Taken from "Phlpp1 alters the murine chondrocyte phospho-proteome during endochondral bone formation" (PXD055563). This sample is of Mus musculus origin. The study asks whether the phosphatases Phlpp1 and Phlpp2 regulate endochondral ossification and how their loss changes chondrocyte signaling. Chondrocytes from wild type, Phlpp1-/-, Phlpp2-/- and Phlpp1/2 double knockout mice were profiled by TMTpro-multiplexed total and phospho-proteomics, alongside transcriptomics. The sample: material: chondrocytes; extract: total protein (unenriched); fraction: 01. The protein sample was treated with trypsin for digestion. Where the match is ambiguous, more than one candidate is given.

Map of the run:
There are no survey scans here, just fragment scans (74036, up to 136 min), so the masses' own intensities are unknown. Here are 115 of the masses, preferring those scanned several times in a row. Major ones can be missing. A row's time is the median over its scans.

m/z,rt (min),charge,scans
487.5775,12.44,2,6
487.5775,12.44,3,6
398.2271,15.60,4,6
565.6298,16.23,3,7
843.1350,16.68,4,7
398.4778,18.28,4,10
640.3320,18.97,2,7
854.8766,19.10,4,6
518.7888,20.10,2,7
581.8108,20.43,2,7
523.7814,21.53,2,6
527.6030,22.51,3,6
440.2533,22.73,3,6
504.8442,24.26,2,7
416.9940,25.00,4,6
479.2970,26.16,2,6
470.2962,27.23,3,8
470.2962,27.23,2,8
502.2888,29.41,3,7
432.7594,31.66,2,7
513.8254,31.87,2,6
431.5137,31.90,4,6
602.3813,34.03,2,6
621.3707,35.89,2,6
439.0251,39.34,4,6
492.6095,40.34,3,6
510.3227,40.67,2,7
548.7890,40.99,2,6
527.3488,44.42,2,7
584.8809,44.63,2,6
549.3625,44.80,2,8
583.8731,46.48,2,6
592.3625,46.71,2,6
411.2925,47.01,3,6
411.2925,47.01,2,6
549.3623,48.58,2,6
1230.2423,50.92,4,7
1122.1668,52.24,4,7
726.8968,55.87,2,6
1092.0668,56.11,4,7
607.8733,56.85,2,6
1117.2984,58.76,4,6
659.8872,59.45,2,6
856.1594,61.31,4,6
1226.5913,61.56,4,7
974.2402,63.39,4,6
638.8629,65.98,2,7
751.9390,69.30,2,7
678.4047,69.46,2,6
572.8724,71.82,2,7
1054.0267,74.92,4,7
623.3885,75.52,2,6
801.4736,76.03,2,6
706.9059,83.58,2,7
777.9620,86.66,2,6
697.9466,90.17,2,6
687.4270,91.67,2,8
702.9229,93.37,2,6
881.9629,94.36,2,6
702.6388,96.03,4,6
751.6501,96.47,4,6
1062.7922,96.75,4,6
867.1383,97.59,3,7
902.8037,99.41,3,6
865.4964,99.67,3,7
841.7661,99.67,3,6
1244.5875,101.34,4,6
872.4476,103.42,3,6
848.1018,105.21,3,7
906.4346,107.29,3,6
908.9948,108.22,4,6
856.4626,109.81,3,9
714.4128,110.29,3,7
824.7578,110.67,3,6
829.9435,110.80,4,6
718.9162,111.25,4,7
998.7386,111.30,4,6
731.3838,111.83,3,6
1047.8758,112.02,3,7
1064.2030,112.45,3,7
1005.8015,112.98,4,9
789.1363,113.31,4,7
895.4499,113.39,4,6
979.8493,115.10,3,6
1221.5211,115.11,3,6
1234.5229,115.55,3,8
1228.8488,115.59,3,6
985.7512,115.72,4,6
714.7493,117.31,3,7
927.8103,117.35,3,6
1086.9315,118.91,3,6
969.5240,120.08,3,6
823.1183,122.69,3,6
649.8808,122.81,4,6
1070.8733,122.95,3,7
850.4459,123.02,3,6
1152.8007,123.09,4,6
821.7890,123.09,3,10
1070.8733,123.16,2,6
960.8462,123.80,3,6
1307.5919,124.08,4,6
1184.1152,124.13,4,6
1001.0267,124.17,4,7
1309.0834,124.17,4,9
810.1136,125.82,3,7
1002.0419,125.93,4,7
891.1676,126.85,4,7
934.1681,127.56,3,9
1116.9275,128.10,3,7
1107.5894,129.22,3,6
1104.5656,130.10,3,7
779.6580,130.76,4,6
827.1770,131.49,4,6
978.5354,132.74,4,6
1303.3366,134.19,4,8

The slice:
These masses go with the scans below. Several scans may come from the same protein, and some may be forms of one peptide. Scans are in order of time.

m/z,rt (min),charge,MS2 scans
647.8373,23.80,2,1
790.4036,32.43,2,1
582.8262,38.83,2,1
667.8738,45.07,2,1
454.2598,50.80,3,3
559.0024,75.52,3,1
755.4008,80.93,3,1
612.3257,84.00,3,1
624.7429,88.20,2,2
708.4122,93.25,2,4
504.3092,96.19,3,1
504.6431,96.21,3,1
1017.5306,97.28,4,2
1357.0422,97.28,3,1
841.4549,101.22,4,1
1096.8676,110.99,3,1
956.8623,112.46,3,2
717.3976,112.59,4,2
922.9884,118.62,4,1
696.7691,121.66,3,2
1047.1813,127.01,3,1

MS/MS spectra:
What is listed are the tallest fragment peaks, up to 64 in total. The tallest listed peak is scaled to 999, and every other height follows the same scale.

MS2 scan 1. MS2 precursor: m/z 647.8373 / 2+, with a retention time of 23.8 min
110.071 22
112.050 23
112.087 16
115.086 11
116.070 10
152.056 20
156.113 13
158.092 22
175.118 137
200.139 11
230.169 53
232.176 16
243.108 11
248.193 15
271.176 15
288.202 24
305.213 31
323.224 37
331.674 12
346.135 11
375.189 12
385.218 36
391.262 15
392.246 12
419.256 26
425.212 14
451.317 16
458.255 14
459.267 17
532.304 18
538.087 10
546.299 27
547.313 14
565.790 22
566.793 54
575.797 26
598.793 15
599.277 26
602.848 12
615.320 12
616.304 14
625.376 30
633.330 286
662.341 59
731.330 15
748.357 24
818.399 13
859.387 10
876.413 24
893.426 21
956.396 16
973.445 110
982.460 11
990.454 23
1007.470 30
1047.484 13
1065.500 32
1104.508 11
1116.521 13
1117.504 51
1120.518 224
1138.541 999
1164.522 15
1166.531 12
Labelled peaks: [(175.118, "y1 +R"), (288.202, "y2 +L"), (459.267, "y4 +GN"), (546.299, "y5 +S"), (633.330, "y6 +S"), (748.357, "y7 +D"), (876.413, "y8 +Q"), (419.256, "b1 +[+304.2071]-N"), (547.313, "b2 +Q"), (662.341, "b3 +D"), (893.426, "b6 +SSG"), (1007.470, "b7 +N"), (158.092, "y1-NH3"), (271.176, "y2-NH3"), (385.218, "y3-NH3"), (615.320, "y6-H2O"), (616.304, "y6-NH3"), (731.330, "y7-NH3"), (859.387, "y8-NH3"), (818.399, "b5-H2O"), (391.262, "a1"), (346.135, "int(SSGN)"), (112.087, "immonium R-NH3"), (305.213, "intact tag")]
Possible sequences: {"[+304.2071]-NQDSSGNLR": 0.99}

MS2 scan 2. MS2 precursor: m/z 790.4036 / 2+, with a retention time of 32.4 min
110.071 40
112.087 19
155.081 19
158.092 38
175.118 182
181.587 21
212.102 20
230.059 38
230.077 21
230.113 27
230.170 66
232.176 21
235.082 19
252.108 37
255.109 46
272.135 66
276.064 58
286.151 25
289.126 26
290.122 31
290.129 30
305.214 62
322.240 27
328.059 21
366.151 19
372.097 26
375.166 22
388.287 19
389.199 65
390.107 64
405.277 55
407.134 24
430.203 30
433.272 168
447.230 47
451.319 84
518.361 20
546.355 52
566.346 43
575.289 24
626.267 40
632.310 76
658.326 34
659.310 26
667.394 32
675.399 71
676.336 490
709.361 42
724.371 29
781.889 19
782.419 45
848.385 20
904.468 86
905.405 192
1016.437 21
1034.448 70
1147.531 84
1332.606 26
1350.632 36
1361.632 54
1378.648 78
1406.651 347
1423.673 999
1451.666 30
Labelled peaks: [(175.118, "y1 +R"), (447.230, "y4 +GTN"), (575.289, "y5 +Q"), (676.336, "y6 +T"), (848.385, "y8 +GD"), (905.405, "y9 +G"), (1034.448, "y10 +E"), (1147.531, "y11 +L"), (433.272, "b1 +[+304.2071]-Q"), (546.355, "b2 +L"), (675.399, "b3 +E"), (904.468, "b6 +GGD"), (158.092, "y1-NH3"), (272.135, "y2-NH3"), (430.203, "y4-NH3"), (658.326, "y6-H2O"), (659.310, "y6-NH3"), (1016.437, "y10-H2O"), (405.277, "a1"), (518.361, "a2"), (781.889, "p-NH3++"), (230.077, "int(GGD)"), (112.087, "immonium R-NH3"), (305.214, "intact tag")]
Possible sequences: {"[+304.2071]-QLEGGDTQGTNR": 0.99}

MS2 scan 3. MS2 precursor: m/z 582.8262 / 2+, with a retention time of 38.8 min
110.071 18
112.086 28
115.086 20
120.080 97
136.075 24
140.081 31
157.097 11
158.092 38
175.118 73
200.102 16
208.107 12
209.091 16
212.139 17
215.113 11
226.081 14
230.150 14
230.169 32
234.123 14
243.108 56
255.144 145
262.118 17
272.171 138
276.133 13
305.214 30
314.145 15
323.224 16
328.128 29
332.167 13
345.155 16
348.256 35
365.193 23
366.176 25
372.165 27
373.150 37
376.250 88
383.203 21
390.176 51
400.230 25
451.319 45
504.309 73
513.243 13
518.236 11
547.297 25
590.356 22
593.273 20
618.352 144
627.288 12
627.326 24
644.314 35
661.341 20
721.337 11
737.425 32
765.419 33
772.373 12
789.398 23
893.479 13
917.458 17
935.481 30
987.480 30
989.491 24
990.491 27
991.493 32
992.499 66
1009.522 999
Labelled peaks: [(175.118, "y1 +R"), (272.171, "y2 +P"), (400.230, "y3 +Q"), (547.297, "y4 +F"), (661.341, "y5 +N"), (789.398, "y6 +Q"), (376.250, "b1 +[+304.2071]-A"), (504.309, "b2 +Q"), (618.352, "b3 +N"), (765.419, "b4 +F"), (893.479, "b5 +Q"), (158.092, "y1-NH3"), (255.144, "y2-NH3"), (383.203, "y3-NH3"), (644.314, "y5-NH3"), (772.373, "y6-NH3"), (348.256, "a1"), (590.356, "a3"), (737.425, "a4"), (390.176, "int(QNF)"), (518.236, "int(QNFQ)"), (112.086, "immonium R-NH3"), (120.080, "immonium F"), (305.214, "intact tag")]
Possible sequences: {"[+304.2071]-AQNFQPR": 0.99}

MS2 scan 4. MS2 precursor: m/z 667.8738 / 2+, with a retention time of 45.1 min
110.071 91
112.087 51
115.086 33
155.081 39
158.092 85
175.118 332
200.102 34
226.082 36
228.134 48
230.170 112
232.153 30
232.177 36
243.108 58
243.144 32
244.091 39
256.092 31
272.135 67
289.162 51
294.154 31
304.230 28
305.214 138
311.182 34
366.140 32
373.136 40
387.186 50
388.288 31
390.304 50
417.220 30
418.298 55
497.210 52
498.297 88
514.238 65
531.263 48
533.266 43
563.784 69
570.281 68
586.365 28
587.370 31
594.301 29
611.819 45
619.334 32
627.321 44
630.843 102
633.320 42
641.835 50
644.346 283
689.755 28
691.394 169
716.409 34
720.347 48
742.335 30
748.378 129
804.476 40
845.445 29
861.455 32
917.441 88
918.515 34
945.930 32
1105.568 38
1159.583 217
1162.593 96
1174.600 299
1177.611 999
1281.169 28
Labelled peaks: [(175.118, "y1 +R"), (289.162, "y2 +N"), (417.220, "y3 +Q"), (531.263, "y4 +N"), (644.346, "y5 +I"), (917.441, "y8 +GTD"), (418.298, "b1 +[+304.2071]-I"), (691.394, "b4 +GTD"), (804.476, "b5 +I"), (918.515, "b6 +N"), (158.092, "y1-NH3"), (272.135, "y2-NH3"), (514.238, "y4-NH3"), (627.321, "y5-NH3"), (390.304, "a1"), (387.186, "int(GTDI)"), (112.087, "immonium R-NH3"), (305.214, "intact tag")]
Possible sequences: {"[+304.2071]-IGTDINQNR": 0.99}

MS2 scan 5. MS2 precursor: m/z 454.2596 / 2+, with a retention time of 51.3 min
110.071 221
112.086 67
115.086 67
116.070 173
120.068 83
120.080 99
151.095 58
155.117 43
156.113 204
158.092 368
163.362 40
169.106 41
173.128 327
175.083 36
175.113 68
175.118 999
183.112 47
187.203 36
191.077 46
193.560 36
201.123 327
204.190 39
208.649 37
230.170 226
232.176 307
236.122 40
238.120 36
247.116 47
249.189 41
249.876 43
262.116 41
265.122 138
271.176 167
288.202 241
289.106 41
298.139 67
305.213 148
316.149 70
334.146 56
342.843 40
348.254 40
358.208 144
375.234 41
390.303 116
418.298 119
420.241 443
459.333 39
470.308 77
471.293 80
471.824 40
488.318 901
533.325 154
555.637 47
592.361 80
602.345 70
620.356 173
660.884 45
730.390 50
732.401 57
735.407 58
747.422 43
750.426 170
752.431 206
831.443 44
Labelled peaks: nothing assigned
Possible sequences: none found

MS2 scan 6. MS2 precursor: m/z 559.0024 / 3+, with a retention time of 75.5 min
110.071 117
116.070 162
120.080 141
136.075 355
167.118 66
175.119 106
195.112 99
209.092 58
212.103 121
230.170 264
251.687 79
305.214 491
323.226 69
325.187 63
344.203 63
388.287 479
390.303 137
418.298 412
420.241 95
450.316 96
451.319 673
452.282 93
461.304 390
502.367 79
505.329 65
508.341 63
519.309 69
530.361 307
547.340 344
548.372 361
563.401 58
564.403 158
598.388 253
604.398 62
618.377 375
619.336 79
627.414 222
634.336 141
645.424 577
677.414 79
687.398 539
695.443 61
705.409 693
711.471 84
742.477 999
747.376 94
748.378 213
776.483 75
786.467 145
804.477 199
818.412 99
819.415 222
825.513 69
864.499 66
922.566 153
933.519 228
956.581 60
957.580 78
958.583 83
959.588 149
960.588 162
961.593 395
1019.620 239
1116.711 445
Labelled peaks: [(116.070, "y1 +P"), (548.372, "y2 +K[+304.2071]"), (645.424, "y3 +P"), (742.477, "y4 +P"), (418.298, "b1 +[+304.2071]-I"), (547.340, "b2 +E"), (618.377, "b3 +A"), (705.409, "b4 +S"), (804.477, "b5 +V"), (933.519, "b6 +E"), (530.361, "y2-H2O"), (627.414, "y3-H2O"), (687.398, "b4-H2O"), (786.467, "b5-H2O"), (390.303, "a1"), (677.414, "a4"), (776.483, "a5"), (305.214, "intact tag")]
Possible sequences: {"[+304.2071]-IEASVEPPK[+304.2071]P": 0.99}
Likely interfering peptide: [+304.2071]-DVDNAYMIK[+304.2071], 3+, precursor 559.64. Ions: y1 451.319, b2 519.309, y2 564.403, b3 634.336, y3 695.443, b4 748.378, b5 819.415

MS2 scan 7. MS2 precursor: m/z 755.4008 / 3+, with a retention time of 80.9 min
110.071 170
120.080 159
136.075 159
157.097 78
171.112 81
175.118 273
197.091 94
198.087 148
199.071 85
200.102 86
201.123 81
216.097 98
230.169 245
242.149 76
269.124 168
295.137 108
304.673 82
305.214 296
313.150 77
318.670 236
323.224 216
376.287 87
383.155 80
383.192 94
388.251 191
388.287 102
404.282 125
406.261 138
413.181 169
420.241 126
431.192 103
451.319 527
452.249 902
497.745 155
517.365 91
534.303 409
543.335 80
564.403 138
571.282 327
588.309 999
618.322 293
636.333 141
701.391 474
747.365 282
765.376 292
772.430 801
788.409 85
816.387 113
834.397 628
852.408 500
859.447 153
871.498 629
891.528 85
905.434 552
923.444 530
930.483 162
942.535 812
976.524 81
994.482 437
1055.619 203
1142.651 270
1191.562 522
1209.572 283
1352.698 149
Labelled peaks: [(175.118, "y1 +R"), (588.309, "y5"), (701.391, "y6 +L"), (772.430, "y7 +A"), (871.498, "y8 +V"), (942.535, "y9 +A"), (1055.619, "y10 +L"), (1142.651, "y11 +S"), (452.249, "b1 +[+304.2071]-M[+15.9949]"), (636.333, "b3 +PS"), (765.376, "b4 +E"), (852.408, "b5 +S"), (923.444, "b6 +A"), (994.482, "b7 +A"), (1209.572, "b9 +QS"), (571.282, "y5-NH3"), (618.322, "b3-H2O"), (747.365, "b4-H2O"), (788.409, "b5-CH4SO"), (834.397, "b5-H2O"), (859.447, "b6-CH4SO"), (905.434, "b6-H2O"), (930.483, "b7-CH4SO"), (1191.562, "b9-H2O"), (171.112, "int(AV)"), (198.087, "int(QS-H2O)"), (200.102, "int(AQ)"), (201.123, "int(SL)"), (216.097, "int(QS)"), (242.149, "int(AVA)"), (295.137, "int(PSQ-H2O)"), (313.150, "int(PSQ)"), (305.214, "intact tag")]
Possible sequences: {"[+304.2071]-M[+15.9949]PSESAAQSLAVALPSQTR": 0.99}

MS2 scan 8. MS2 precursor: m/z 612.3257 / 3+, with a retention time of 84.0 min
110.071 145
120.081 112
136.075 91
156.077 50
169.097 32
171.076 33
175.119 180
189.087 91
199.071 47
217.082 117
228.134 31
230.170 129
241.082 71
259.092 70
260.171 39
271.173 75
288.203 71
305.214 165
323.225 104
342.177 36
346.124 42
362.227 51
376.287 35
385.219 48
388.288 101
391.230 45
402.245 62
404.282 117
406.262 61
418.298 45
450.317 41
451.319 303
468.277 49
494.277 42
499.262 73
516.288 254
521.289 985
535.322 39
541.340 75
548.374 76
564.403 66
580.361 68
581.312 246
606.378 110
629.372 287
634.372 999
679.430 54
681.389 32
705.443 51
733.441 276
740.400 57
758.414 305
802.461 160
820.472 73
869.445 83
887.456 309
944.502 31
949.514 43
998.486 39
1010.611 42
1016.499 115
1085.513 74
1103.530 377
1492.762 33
Labelled peaks: nothing assigned
Possible sequences: not identified

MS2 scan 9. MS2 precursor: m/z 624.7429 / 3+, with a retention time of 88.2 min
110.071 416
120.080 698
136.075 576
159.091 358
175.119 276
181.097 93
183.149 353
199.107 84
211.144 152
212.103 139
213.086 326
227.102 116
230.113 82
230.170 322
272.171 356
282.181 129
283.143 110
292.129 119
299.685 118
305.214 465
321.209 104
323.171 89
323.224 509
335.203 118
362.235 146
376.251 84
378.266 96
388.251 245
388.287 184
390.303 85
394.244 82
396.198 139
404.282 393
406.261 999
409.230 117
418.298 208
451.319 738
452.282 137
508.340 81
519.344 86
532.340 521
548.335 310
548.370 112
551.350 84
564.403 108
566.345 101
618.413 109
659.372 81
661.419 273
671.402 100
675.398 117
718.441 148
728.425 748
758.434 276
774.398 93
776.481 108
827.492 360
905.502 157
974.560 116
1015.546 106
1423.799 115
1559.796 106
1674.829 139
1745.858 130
Labelled peaks: nothing assigned
Possible sequences: no reliable match

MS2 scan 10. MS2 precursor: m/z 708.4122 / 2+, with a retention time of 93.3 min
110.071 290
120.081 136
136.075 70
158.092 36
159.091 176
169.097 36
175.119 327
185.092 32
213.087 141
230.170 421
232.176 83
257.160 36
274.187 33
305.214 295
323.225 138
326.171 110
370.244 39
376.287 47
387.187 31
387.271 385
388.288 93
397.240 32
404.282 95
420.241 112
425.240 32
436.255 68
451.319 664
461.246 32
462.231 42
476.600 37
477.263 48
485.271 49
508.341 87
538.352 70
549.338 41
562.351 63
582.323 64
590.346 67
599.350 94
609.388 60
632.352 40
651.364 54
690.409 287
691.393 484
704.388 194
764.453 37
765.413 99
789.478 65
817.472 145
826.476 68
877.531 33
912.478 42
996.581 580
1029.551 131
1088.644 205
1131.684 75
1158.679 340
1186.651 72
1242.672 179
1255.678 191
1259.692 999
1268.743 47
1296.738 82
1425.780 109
Labelled peaks: [(175.119, "y1 +R"), (274.187, "y2 +V"), (387.271, "y3 +I"), (599.350, "y5 +PD"), (826.476, "y8 +GGL"), (996.581, "y10 +GL"), (420.241, "b1 +[+304.2071]-D"), (477.263, "b2 +G"), (590.346, "b3 +L"), (704.388, "b5 +GG"), (817.472, "b6 +L"), (1029.551, "b8 +PD"), (158.092, "y1-NH3"), (257.160, "y2-NH3"), (370.244, "y3-NH3"), (485.271, "y4-NH3"), (582.323, "y5-NH3"), (562.351, "a3"), (789.478, "a6"), (326.171, "int(LPD)"), (425.240, "int(PDIV)"), (305.214, "intact tag")]
Possible sequences: {"[+304.2071]-DGLGGLPDIVR": 0.99}

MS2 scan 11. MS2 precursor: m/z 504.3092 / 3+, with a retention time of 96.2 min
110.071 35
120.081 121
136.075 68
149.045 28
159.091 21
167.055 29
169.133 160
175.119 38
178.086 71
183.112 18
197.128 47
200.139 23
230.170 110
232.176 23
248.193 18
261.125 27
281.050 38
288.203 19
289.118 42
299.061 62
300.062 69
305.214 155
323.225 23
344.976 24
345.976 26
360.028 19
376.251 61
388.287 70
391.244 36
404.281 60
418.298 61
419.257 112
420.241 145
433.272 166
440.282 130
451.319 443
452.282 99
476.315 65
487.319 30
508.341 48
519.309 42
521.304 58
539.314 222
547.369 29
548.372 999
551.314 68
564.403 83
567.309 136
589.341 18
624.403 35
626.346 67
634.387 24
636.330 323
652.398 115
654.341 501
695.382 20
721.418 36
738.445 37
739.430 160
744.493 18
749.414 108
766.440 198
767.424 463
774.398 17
Labelled peaks: [(451.319, "y1 +K[+304.2071]"), (548.372, "y2 +P"), (744.493, "y4 +PV"), (420.241, "b1 +[+304.2071]-D"), (567.309, "b2 +F"), (654.341, "b3 +S"), (767.424, "b4 +L"), (636.330, "b3-H2O"), (749.414, "b4-H2O"), (539.314, "a2"), (626.346, "a3"), (739.430, "a4"), (169.133, "int(PV-CO)"), (197.128, "int(PV)"), (120.081, "immonium F"), (305.214, "intact tag")]
Possible sequences: {"[+304.2071]-DFSLPVPK[+304.2071]": 0.99}

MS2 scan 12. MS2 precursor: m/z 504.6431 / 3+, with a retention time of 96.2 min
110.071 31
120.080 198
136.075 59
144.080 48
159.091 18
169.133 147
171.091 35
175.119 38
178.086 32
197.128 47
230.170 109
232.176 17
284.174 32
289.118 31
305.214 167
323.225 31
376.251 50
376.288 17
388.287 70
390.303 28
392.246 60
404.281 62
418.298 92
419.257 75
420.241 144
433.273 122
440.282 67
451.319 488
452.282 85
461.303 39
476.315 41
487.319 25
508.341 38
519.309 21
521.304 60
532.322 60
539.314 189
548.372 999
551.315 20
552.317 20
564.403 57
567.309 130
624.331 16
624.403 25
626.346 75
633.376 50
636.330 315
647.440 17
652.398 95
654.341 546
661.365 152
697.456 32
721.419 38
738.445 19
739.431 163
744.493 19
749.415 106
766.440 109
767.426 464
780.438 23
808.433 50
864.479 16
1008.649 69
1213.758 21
Labelled peaks: [(451.319, "y1 +K[+304.2071]"), (548.372, "y2 +P"), (647.440, "y3 +V"), (744.493, "y4 +P"), (420.241, "b1 +[+304.2071]-D"), (567.309, "b2 +F"), (654.341, "b3 +S"), (767.426, "b4 +L"), (864.479, "b5 +P"), (636.330, "b3-H2O"), (749.415, "b4-H2O"), (392.246, "a1"), (539.314, "a2"), (626.346, "a3"), (739.431, "a4"), (169.133, "int(PV-CO)"), (197.128, "int(PV)"), (120.080, "immonium F"), (305.214, "intact tag")]
Possible sequences: {"[+304.2071]-DFSLPVPK[+304.2071] with an M+1 precursor": 0.99}

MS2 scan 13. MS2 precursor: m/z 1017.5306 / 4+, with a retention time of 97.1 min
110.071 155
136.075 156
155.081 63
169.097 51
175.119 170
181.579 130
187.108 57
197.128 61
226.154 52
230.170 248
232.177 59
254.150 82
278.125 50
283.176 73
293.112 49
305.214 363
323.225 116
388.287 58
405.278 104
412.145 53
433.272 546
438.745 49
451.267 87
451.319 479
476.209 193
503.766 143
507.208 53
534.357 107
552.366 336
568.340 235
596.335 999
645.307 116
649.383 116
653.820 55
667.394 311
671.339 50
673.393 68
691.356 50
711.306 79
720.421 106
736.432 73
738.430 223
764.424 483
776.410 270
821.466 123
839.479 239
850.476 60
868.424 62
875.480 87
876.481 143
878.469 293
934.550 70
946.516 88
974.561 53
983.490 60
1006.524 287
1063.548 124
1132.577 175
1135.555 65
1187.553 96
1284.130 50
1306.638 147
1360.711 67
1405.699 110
Labelled peaks: [(451.319, "y1 +K[+304.2071]"), (552.366, "y2 +T"), (667.394, "y3 +D"), (738.430, "y4 +A"), (839.479, "y5 +T"), (433.272, "b1 +[+304.2071]-Q"), (596.335, "b2 +Y"), (764.424, "b4 +PA"), (878.469, "b5 +N"), (1006.524, "b6 +Q"), (1063.548, "b7 +G"), (1306.638, "b9 +QD"), (1405.699, "b10 +V"), (534.357, "y2-H2O"), (649.383, "y3-H2O"), (720.421, "y4-H2O"), (821.466, "y5-H2O"), (934.550, "y6-H2O"), (405.278, "a1"), (568.340, "a2"), (736.432, "a4"), (850.476, "a5"), (155.081, "int(GP)"), (169.097, "int(PA)"), (254.150, "int(PGV)"), (293.112, "int(EY)"), (507.208, "int(DVEY)"), (110.071, "immonium H"), (136.075, "immonium Y"), (305.214, "intact tag")]
Possible sequences: {"[+304.2071]-QYPANQGQDVEYLVTGTHPYPAGPGVALTADTK[+304.2071]": 0.90}

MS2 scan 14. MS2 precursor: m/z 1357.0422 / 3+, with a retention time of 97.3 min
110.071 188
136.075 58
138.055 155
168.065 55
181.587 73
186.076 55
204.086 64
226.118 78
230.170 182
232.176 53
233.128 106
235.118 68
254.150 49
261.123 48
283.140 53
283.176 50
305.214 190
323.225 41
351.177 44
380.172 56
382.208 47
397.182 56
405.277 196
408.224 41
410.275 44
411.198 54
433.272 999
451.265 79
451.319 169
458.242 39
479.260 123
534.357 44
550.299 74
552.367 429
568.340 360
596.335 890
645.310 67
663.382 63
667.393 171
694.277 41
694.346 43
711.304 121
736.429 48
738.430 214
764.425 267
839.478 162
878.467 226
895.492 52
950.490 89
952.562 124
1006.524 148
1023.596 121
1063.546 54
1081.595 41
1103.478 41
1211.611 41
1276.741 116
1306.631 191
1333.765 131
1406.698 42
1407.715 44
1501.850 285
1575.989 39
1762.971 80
Labelled peaks: [(451.319, "y1 +K[+304.2071]"), (552.367, "y2 +T"), (667.393, "y3 +D"), (738.430, "y4 +A"), (839.478, "y5 +T"), (952.562, "y6 +L"), (1023.596, "y7 +A"), (1276.741, "y10 +PGV"), (1333.765, "y11 +G"), (1501.850, "y13 +PA"), (433.272, "b1 +[+304.2071]-Q"), (596.335, "b2 +Y"), (764.425, "b4 +PA"), (878.467, "b5 +N"), (1006.524, "b6 +Q"), (1063.546, "b7 +G"), (1306.631, "b9 +QD"), (534.357, "y2-H2O"), (405.277, "a1"), (568.340, "a2"), (736.429, "a4"), (226.118, "int(PAG)"), (233.128, "int(YP-CO)"), (235.118, "int(HP)"), (254.150, "int(PGV)"), (261.123, "int(YP)"), (283.140, "int(PAN)"), (397.182, "int(TGTH)"), (411.198, "int(PANQ)"), (479.260, "int(PAGPGV)"), (110.071, "immonium H"), (136.075, "immonium Y"), (305.214, "intact tag")]
Possible sequences: {"[+304.2071]-QYPANQGQDVEYLVTGTHPYPAGPGVALTADTK[+304.2071] with an M+2 precursor": 0.99}

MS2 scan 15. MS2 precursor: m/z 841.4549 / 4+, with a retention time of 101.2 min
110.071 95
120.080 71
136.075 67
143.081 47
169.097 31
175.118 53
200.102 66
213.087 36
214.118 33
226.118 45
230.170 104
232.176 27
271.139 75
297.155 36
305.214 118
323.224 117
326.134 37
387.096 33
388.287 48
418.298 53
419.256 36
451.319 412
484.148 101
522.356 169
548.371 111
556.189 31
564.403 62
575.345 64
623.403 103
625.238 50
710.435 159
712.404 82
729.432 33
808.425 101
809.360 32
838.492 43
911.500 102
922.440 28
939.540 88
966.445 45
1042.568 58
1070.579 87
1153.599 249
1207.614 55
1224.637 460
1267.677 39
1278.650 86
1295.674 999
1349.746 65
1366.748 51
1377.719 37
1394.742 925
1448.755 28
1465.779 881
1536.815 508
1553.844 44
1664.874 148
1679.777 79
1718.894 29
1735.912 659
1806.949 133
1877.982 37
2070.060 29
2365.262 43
Labelled peaks: [(451.319, "y1 +K[+304.2071]"), (522.356, "y2 +A"), (623.403, "y3 +T"), (710.435, "y4 +S"), (838.492, "y5 +Q"), (939.540, "y6 +T"), (1070.579, "y7 +M"), (575.345, "b3 +[+304.2071]-AAQ"), (712.404, "b4 +H"), (911.500, "b6 +QA"), (1153.599, "b8 +NQ"), (1224.637, "b9 +A"), (1295.674, "b10 +A"), (1394.742, "b11 +V"), (1465.779, "b12 +A"), (1536.815, "b13 +A"), (1664.874, "b14 +Q"), (1735.912, "b15 +A"), (1806.949, "b16 +A"), (1877.982, "b17 +A"), (1207.614, "b9-NH3"), (1278.650, "b10-NH3"), (1377.719, "b11-NH3"), (1448.755, "b12-NH3"), (1718.894, "b15-NH3"), (1267.677, "a10"), (1366.748, "a11"), (143.081, "int(AA)"), (200.102, "int(AQ)"), (214.118, "int(AAA)"), (271.139, "int(QAA)"), (110.071, "immonium H"), (305.214, "intact tag")]
Possible sequences: {"[+304.2071]-AAQHQANQAAVAAQAAAAAATVMTQSTAK[+304.2071] with an M+2 precursor": 0.99}

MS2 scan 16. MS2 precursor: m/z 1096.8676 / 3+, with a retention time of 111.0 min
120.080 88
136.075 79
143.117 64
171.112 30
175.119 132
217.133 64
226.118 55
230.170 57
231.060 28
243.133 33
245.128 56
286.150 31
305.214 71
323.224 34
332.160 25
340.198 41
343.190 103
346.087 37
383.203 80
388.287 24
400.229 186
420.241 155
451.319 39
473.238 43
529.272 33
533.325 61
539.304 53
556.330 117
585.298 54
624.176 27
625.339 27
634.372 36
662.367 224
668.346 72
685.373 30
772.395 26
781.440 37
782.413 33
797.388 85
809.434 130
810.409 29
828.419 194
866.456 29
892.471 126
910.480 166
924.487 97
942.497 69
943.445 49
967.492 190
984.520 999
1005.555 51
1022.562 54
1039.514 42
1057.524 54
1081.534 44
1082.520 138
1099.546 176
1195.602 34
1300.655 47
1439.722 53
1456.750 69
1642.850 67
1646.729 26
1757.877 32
Labelled peaks: [(175.119, "y1 +R"), (400.229, "y3 +PQ"), (556.330, "y4 +R"), (685.373, "y5 +E"), (343.190, "y5++"), (984.520, "y8 +GLE"), (1099.546, "y9 +D"), (1456.750, "y12 +PFL"), (772.395, "y13++ +S"), (1642.850, "y14 +V"), (1757.877, "y15 +D"), (420.241, "b1 +[+304.2071]-D"), (533.325, "b2 +L"), (662.367, "b3 +E"), (809.434, "b4 +F"), (910.480, "b5 +T"), (1646.729, "b11"), (286.150, "y2-NH3"), (383.203, "y3-NH3"), (539.304, "y4-NH3"), (668.346, "y5-NH3"), (797.388, "y6-NH3"), (967.492, "y8-NH3"), (1081.534, "y9-H2O"), (1082.520, "y9-NH3"), (1195.602, "y10-NH3"), (1439.722, "y12-NH3"), (892.471, "b5-H2O"), (1005.555, "b6-H2O"), (634.372, "a3"), (781.440, "a4"), (143.117, "int(GL-CO)"), (171.112, "int(GL)"), (217.133, "int(PF-CO)"), (226.118, "int(PQ)"), (231.060, "int(DD)"), (243.133, "int(LE)"), (245.128, "int(PF)"), (332.160, "int(SPF)"), (346.087, "int(DDD)"), (473.238, "int(PFLD)"), (120.080, "immonium F"), (136.075, "immonium Y"), (305.214, "intact tag")]
Possible sequences: {"[+304.2071]-DLEFTIYDDDDVSPFLDGLEERPQR": 0.99}

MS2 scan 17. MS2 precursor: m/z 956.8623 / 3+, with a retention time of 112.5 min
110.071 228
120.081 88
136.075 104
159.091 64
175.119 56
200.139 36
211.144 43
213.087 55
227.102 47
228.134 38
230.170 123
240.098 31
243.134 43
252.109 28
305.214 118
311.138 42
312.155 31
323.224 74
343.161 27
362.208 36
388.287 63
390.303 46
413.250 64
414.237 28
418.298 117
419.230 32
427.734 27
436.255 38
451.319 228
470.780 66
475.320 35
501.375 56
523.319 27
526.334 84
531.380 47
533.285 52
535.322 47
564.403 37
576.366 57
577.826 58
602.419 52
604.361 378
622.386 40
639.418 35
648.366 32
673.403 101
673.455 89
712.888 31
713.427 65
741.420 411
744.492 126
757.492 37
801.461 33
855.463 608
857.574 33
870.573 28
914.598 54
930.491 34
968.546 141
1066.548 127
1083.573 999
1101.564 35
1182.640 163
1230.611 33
Labelled peaks: [(451.319, "y1 +K[+304.2071]"), (418.298, "b1 +[+304.2071]-L"), (531.380, "b2 +L"), (602.419, "b3 +A"), (673.455, "b4 +A"), (744.492, "b5 +A"), (857.574, "b6 +L"), (914.598, "b7 +G"), (390.303, "a1"), (136.075, "immonium Y"), (305.214, "intact tag")]
Possible sequences: {"[+304.2071]-LLAAALGYSEQPDVEPDTLQK[+304.2071] with an M+2 precursor": 0.75, "something unlisted": 0.25}

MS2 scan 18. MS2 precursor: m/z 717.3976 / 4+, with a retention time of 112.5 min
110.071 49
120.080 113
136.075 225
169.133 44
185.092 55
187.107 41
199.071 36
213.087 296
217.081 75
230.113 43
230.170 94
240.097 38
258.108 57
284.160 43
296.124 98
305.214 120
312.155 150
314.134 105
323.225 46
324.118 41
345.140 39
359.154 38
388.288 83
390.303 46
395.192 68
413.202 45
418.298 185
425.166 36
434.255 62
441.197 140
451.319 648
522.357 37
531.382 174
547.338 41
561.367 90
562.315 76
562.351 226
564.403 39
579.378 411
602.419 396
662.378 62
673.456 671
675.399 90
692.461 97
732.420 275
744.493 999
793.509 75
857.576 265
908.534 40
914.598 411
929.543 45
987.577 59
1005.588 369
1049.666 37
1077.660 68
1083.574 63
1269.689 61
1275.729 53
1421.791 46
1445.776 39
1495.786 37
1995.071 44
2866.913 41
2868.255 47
Labelled peaks: [(451.319, "y1 +K[+304.2071]"), (579.378, "y2 +Q"), (692.461, "y3 +L"), (793.509, "y4 +T"), (908.534, "y5 +D"), (1005.588, "y6 +P"), (1445.776, "y10"), (418.298, "b1 +[+304.2071]-L"), (531.382, "b2 +L"), (602.419, "b3 +A"), (673.456, "b4 +A"), (744.493, "b5 +A"), (857.576, "b6 +L"), (914.598, "b7 +G"), (1077.660, "b8 +Y"), (1421.791, "b11 +SEQ"), (561.367, "y2-H2O"), (562.351, "y2-NH3"), (987.577, "y6-H2O"), (1275.729, "b10-H2O"), (390.303, "a1"), (1049.666, "a8"), (185.092, "int(PD-CO)"), (199.071, "int(SE-H2O)"), (213.087, "int(PD)"), (217.081, "int(SE)"), (230.113, "int(EQ-CO)"), (240.097, "int(EQ-H2O)"), (258.108, "int(EQ)"), (296.124, "int(PDT-H2O)"), (312.155, "int(PDV)"), (314.134, "int(PDT)"), (345.140, "int(SEQ)"), (441.197, "int(PDVE)"), (136.075, "immonium Y"), (305.214, "intact tag")]
Possible sequences: {"[+304.2071]-LLAAALGYSEQPDVEPDTLQK[+304.2071]": 0.99}

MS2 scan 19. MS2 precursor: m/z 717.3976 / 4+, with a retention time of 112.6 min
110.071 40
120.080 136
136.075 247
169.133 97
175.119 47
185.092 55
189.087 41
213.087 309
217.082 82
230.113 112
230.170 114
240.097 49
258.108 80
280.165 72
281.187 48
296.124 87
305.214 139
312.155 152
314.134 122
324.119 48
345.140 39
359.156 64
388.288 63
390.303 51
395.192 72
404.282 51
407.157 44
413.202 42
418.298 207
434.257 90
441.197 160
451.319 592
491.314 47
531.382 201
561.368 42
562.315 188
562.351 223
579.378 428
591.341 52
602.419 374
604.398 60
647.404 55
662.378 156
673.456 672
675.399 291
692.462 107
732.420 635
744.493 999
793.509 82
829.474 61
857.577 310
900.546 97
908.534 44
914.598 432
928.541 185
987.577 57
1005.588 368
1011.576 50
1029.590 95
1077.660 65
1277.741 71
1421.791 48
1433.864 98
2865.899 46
The same precursor as scan 18 and at about the same time. Recurring here: that scan's b8, b11, y1, y2, y3, y4, y5 and y6.
Labelled peaks: [(451.319, "y1 +K[+304.2071]"), (579.378, "y2 +Q"), (692.462, "y3 +L"), (793.509, "y4 +T"), (908.534, "y5 +D"), (1005.588, "y6 +P"), (418.298, "b1 +[+304.2071]-L"), (531.382, "b2 +L"), (602.419, "b3 +A"), (673.456, "b4 +A"), (744.493, "b5 +A"), (857.577, "b6 +L"), (914.598, "b7 +G"), (1077.660, "b8 +Y"), (1421.791, "b11 +SEQ"), (561.368, "y2-H2O"), (562.351, "y2-NH3"), (987.577, "y6-H2O"), (390.303, "a1"), (185.092, "int(PD-CO)"), (189.087, "int(SE-CO)"), (213.087, "int(PD)"), (217.082, "int(SE)"), (230.113, "int(EQ-CO)"), (240.097, "int(EQ-H2O)"), (258.108, "int(EQ)"), (296.124, "int(PDT-H2O)"), (312.155, "int(PDV)"), (314.134, "int(PDT)"), (345.140, "int(SEQ)"), (441.197, "int(PDVE)"), (136.075, "immonium Y"), (305.214, "intact tag")]
Possible sequences: {"[+304.2071]-LLAAALGYSEQPDVEPDTLQK[+304.2071]": 0.99}

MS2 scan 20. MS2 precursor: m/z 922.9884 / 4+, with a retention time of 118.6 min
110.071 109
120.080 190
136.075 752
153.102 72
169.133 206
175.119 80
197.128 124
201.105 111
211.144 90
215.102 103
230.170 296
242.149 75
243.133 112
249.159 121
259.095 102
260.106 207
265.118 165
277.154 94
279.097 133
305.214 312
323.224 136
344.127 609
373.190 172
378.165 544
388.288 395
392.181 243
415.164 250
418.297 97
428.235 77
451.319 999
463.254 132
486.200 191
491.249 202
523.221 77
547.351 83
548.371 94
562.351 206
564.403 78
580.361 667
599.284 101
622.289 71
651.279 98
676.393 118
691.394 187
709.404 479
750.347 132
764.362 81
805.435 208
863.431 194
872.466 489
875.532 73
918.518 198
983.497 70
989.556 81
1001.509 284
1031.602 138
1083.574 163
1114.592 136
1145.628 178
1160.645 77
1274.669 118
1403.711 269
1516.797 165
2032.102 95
Labelled peaks: [(451.319, "y1 +K[+304.2071]"), (580.361, "y2 +E"), (709.404, "y3 +E"), (872.466, "y4 +Y"), (1001.509, "y5 +E"), (1114.592, "y6 +L"), (2032.102, "y11"), (215.102, "b2 +VD"), (378.165, "b3 +Y"), (491.249, "b4 +I"), (622.289, "b5 +M"), (750.347, "b6 +Q"), (863.431, "b7 +L"), (562.351, "y2-H2O"), (691.394, "y3-H2O"), (983.497, "y5-H2O"), (463.254, "a4"), (169.133, "int(PV-CO)"), (197.128, "int(PV)"), (211.144, "int(LP)"), (242.149, "int(QL)"), (243.133, "int(EL)"), (249.159, "int(YI-CO)"), (260.106, "int(MQ)"), (277.154, "int(YI)"), (279.097, "int(DY)"), (344.127, "int(PMD)"), (373.190, "int(IMQ)"), (392.181, "int(DYI)"), (415.164, "int(PMDA)"), (486.200, "int(PMDAA)"), (523.221, "int(DYIM)"), (547.351, "int(NK[+304.2071])"), (599.284, "int(PMDAAL)"), (676.393, "int(NK[+304.2071]E)"), (805.435, "int(NK[+304.2071]EE)"), (136.075, "immonium Y"), (305.214, "intact tag")]
Possible sequences: {"VDYIMQLPVPMDAALNK[+304.2071]EELLEYEEK[+304.2071]": 0.99}

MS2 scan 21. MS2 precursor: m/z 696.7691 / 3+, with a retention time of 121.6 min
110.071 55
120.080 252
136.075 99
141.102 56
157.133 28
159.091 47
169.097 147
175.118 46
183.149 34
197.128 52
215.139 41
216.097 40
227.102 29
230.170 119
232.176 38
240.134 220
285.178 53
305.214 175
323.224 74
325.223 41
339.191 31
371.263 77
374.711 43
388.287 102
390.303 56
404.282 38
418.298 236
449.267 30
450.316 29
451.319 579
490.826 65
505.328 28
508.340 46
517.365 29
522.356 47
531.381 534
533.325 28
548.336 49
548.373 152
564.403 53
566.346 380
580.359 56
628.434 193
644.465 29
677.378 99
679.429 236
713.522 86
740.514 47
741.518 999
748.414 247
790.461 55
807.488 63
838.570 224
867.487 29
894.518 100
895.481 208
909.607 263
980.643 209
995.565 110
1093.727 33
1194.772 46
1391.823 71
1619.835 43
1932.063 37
Labelled peaks: [(451.319, "y1 +K[+304.2071]"), (566.346, "y2 +D"), (679.429, "y3 +L"), (807.488, "y4 +Q"), (894.518, "y5 +S"), (995.565, "y6 +T"), (418.298, "b1 +[+304.2071]-L"), (531.381, "b2 +L"), (628.434, "b3 +P"), (741.518, "b4 +L"), (838.570, "b5 +P"), (909.607, "b6 +A"), (980.643, "b7 +A"), (1093.727, "b8 +I"), (1194.772, "b9 +T"), (548.336, "y2-H2O"), (790.461, "y4-NH3"), (390.303, "a1"), (713.522, "a4"), (141.102, "int(PA-CO)"), (169.097, "int(PA)"), (197.128, "int(IT-H2O)"), (215.139, "int(IT)"), (216.097, "int(SQ)"), (240.134, "int(PAA)"), (305.214, "intact tag")]
Possible sequences: {"[+304.2071]-LLPLPAAITSQLDK[+304.2071]": 0.99}

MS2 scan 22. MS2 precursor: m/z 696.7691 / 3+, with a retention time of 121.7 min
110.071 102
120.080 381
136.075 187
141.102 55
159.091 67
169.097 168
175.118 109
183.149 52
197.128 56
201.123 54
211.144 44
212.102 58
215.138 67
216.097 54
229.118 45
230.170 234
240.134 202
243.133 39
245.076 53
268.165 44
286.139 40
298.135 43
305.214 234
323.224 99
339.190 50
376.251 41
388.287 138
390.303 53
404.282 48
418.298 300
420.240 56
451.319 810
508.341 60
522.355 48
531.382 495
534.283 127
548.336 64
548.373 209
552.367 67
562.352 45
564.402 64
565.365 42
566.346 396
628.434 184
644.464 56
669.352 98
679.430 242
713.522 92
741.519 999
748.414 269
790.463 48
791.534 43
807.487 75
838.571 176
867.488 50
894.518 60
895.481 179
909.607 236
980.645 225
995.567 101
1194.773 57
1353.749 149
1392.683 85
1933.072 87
The same precursor as scan 21 and at about the same time. Shared peaks include that scan's b7, b9, y1, y2, y3, y4, y5 and y6.
Labelled peaks: [(451.319, "y1 +K[+304.2071]"), (566.346, "y2 +D"), (679.430, "y3 +L"), (807.487, "y4 +Q"), (894.518, "y5 +S"), (995.567, "y6 +T"), (418.298, "b1 +[+304.2071]-L"), (531.382, "b2 +L"), (628.434, "b3 +P"), (741.519, "b4 +L"), (838.571, "b5 +P"), (909.607, "b6 +A"), (980.645, "b7 +A"), (1194.773, "b9 +IT"), (548.336, "y2-H2O"), (790.463, "y4-NH3"), (390.303, "a1"), (713.522, "a4"), (141.102, "int(PA-CO)"), (169.097, "int(PA)"), (183.149, "int(LP-CO)"), (197.128, "int(IT-H2O)"), (201.123, "int(LD-CO)"), (211.144, "int(LP)"), (215.138, "int(IT)"), (216.097, "int(SQ)"), (229.118, "int(LD)"), (240.134, "int(PAA)"), (305.214, "intact tag")]
Possible sequences: {"[+304.2071]-LLPLPAAITSQLDK[+304.2071]": 0.99}

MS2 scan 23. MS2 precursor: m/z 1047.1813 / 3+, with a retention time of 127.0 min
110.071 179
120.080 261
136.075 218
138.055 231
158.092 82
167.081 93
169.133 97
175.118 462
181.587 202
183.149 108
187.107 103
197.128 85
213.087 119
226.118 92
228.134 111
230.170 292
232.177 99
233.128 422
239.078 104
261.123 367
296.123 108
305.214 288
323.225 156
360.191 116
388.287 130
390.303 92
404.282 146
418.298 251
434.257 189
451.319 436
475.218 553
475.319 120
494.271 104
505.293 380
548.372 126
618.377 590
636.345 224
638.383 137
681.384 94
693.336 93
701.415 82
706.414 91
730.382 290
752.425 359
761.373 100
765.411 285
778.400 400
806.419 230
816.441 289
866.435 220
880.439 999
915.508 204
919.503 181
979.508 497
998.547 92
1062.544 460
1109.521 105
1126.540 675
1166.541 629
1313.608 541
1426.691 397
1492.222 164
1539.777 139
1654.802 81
Labelled peaks: [(175.118, "y1 +R"), (494.271, "y4 +TFA"), (636.345, "y6 +AA"), (866.435, "y8 +TE"), (1109.521, "y10 +NE"), (1166.541, "y11 +G"), (1313.608, "y12 +F"), (1426.691, "y13 +L"), (1539.777, "y14 +I"), (1654.802, "y15 +D"), (434.257, "b1 +[+304.2071]-E"), (505.293, "b2 +A"), (618.377, "b3 +L"), (765.411, "b4 +M[+15.9949]"), (880.439, "b5 +D"), (979.508, "b6 +V"), (1126.540, "b7 +M[+15.9949]"), (158.092, "y1-NH3"), (701.415, "b4-CH4SO"), (816.441, "b5-CH4SO"), (915.508, "b6-CH4SO"), (1062.544, "b7-CH4SO"), (233.128, "int(PY-CO)"), (261.123, "int(PY)"), (360.191, "int(PYV)"), (475.218, "int(LM[+15.9949]DV)"), (120.080, "immonium F"), (136.075, "immonium Y"), (305.214, "intact tag")]
Possible sequences: {"[+304.2071]-EALM[+15.9949]DVM[+15.9949]PYVDILFGNETEAATFAR": 0.99}

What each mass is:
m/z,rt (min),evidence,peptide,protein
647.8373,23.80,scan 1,[+304.2071]-NQDSSGNLR,Cwf19l2
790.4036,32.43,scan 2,[+304.2071]-QLEGGDTQGTNR,Setd1a
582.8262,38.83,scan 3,[+304.2071]-AQNFQPR,Ogfr
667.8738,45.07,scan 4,[+304.2071]-IGTDINQNR,Cwf19l2
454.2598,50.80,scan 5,not assigned,-
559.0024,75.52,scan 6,[+304.2071]-IEASVEPPK[+304.2071]P,Ogfr
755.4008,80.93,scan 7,[+304.2071]-M[+15.9949]PSESAAQSLAVALPSQTR,Plrg1
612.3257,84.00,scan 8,not assigned,-
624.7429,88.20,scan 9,not assigned,-
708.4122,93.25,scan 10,[+304.2071]-DGLGGLPDIVR,Usp5
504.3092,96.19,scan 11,[+304.2071]-DFSLPVPK[+304.2071],Setd1a
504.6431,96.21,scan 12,[+304.2071]-DFSLPVPK[+304.2071] with an M+1 precursor,Setd1a
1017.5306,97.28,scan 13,[+304.2071]-QYPANQGQDVEYLVTGTHPYPAGPGVALTADTK[+304.2071],Plrg1
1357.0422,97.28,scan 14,[+304.2071]-QYPANQGQDVEYLVTGTHPYPAGPGVALTADTK[+304.2071] with an M+2 precursor,Plrg1
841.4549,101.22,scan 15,[+304.2071]-AAQHQANQAAVAAQAAAAAATVMTQSTAK[+304.2071] with an M+2 precursor,Mbnl2
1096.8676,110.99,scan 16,[+304.2071]-DLEFTIYDDDDVSPFLDGLEERPQR,Psma1
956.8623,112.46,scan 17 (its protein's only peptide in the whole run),[+304.2071]-LLAAALGYSEQPDVEPDTLQK[+304.2071] with an M+2 precursor (uncertain),"Dis3l2, if the peptide is right (rests on one peptide)"
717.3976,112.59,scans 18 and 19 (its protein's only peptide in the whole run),[+304.2071]-LLAAALGYSEQPDVEPDTLQK[+304.2071],Dis3l2 (rests on one peptide)
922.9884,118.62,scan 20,VDYIMQLPVPMDAALNK[+304.2071]EELLEYEEK[+304.2071],Usp5
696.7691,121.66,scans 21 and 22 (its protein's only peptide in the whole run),[+304.2071]-LLPLPAAITSQLDK[+304.2071],Npas3 (rests on one peptide)
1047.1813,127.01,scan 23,[+304.2071]-EALM[+15.9949]DVM[+15.9949]PYVDILFGNETEAATFAR,Adk

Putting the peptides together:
- Scans 1 and 4: 2 peptides of CWF19-like protein 2 (Cwf19l2, Q8BG79). These scans cover residues 351-359 and 601-609 of its 887 residues.
- Scans 2, 11 and 12: 2 peptides of Histone-lysine N-methyltransferase SETD1A (Setd1a, E9PYH6). These scans cover residues 73-80 and 1529-1540 of its 1716 residues.
- Scans 3 and 6: 2 peptides of Opioid growth factor receptor (Ogfr, Q99PG2). These scans cover residues 183-189 and 624-633 of its 633 residues.
- Scans 7, 13 and 14: 2 peptides of Pleiotropic regulator 1 (Plrg1, Q922V4). These scans cover residues 81-113 and 117-135 of its 513 residues.
- Scans 10 and 20: 2 peptides of Ubiquitin carboxyl-terminal hydrolase 5 (Usp5, P56399). These scans cover residues 134-144 and 483-508 of its 858 residues.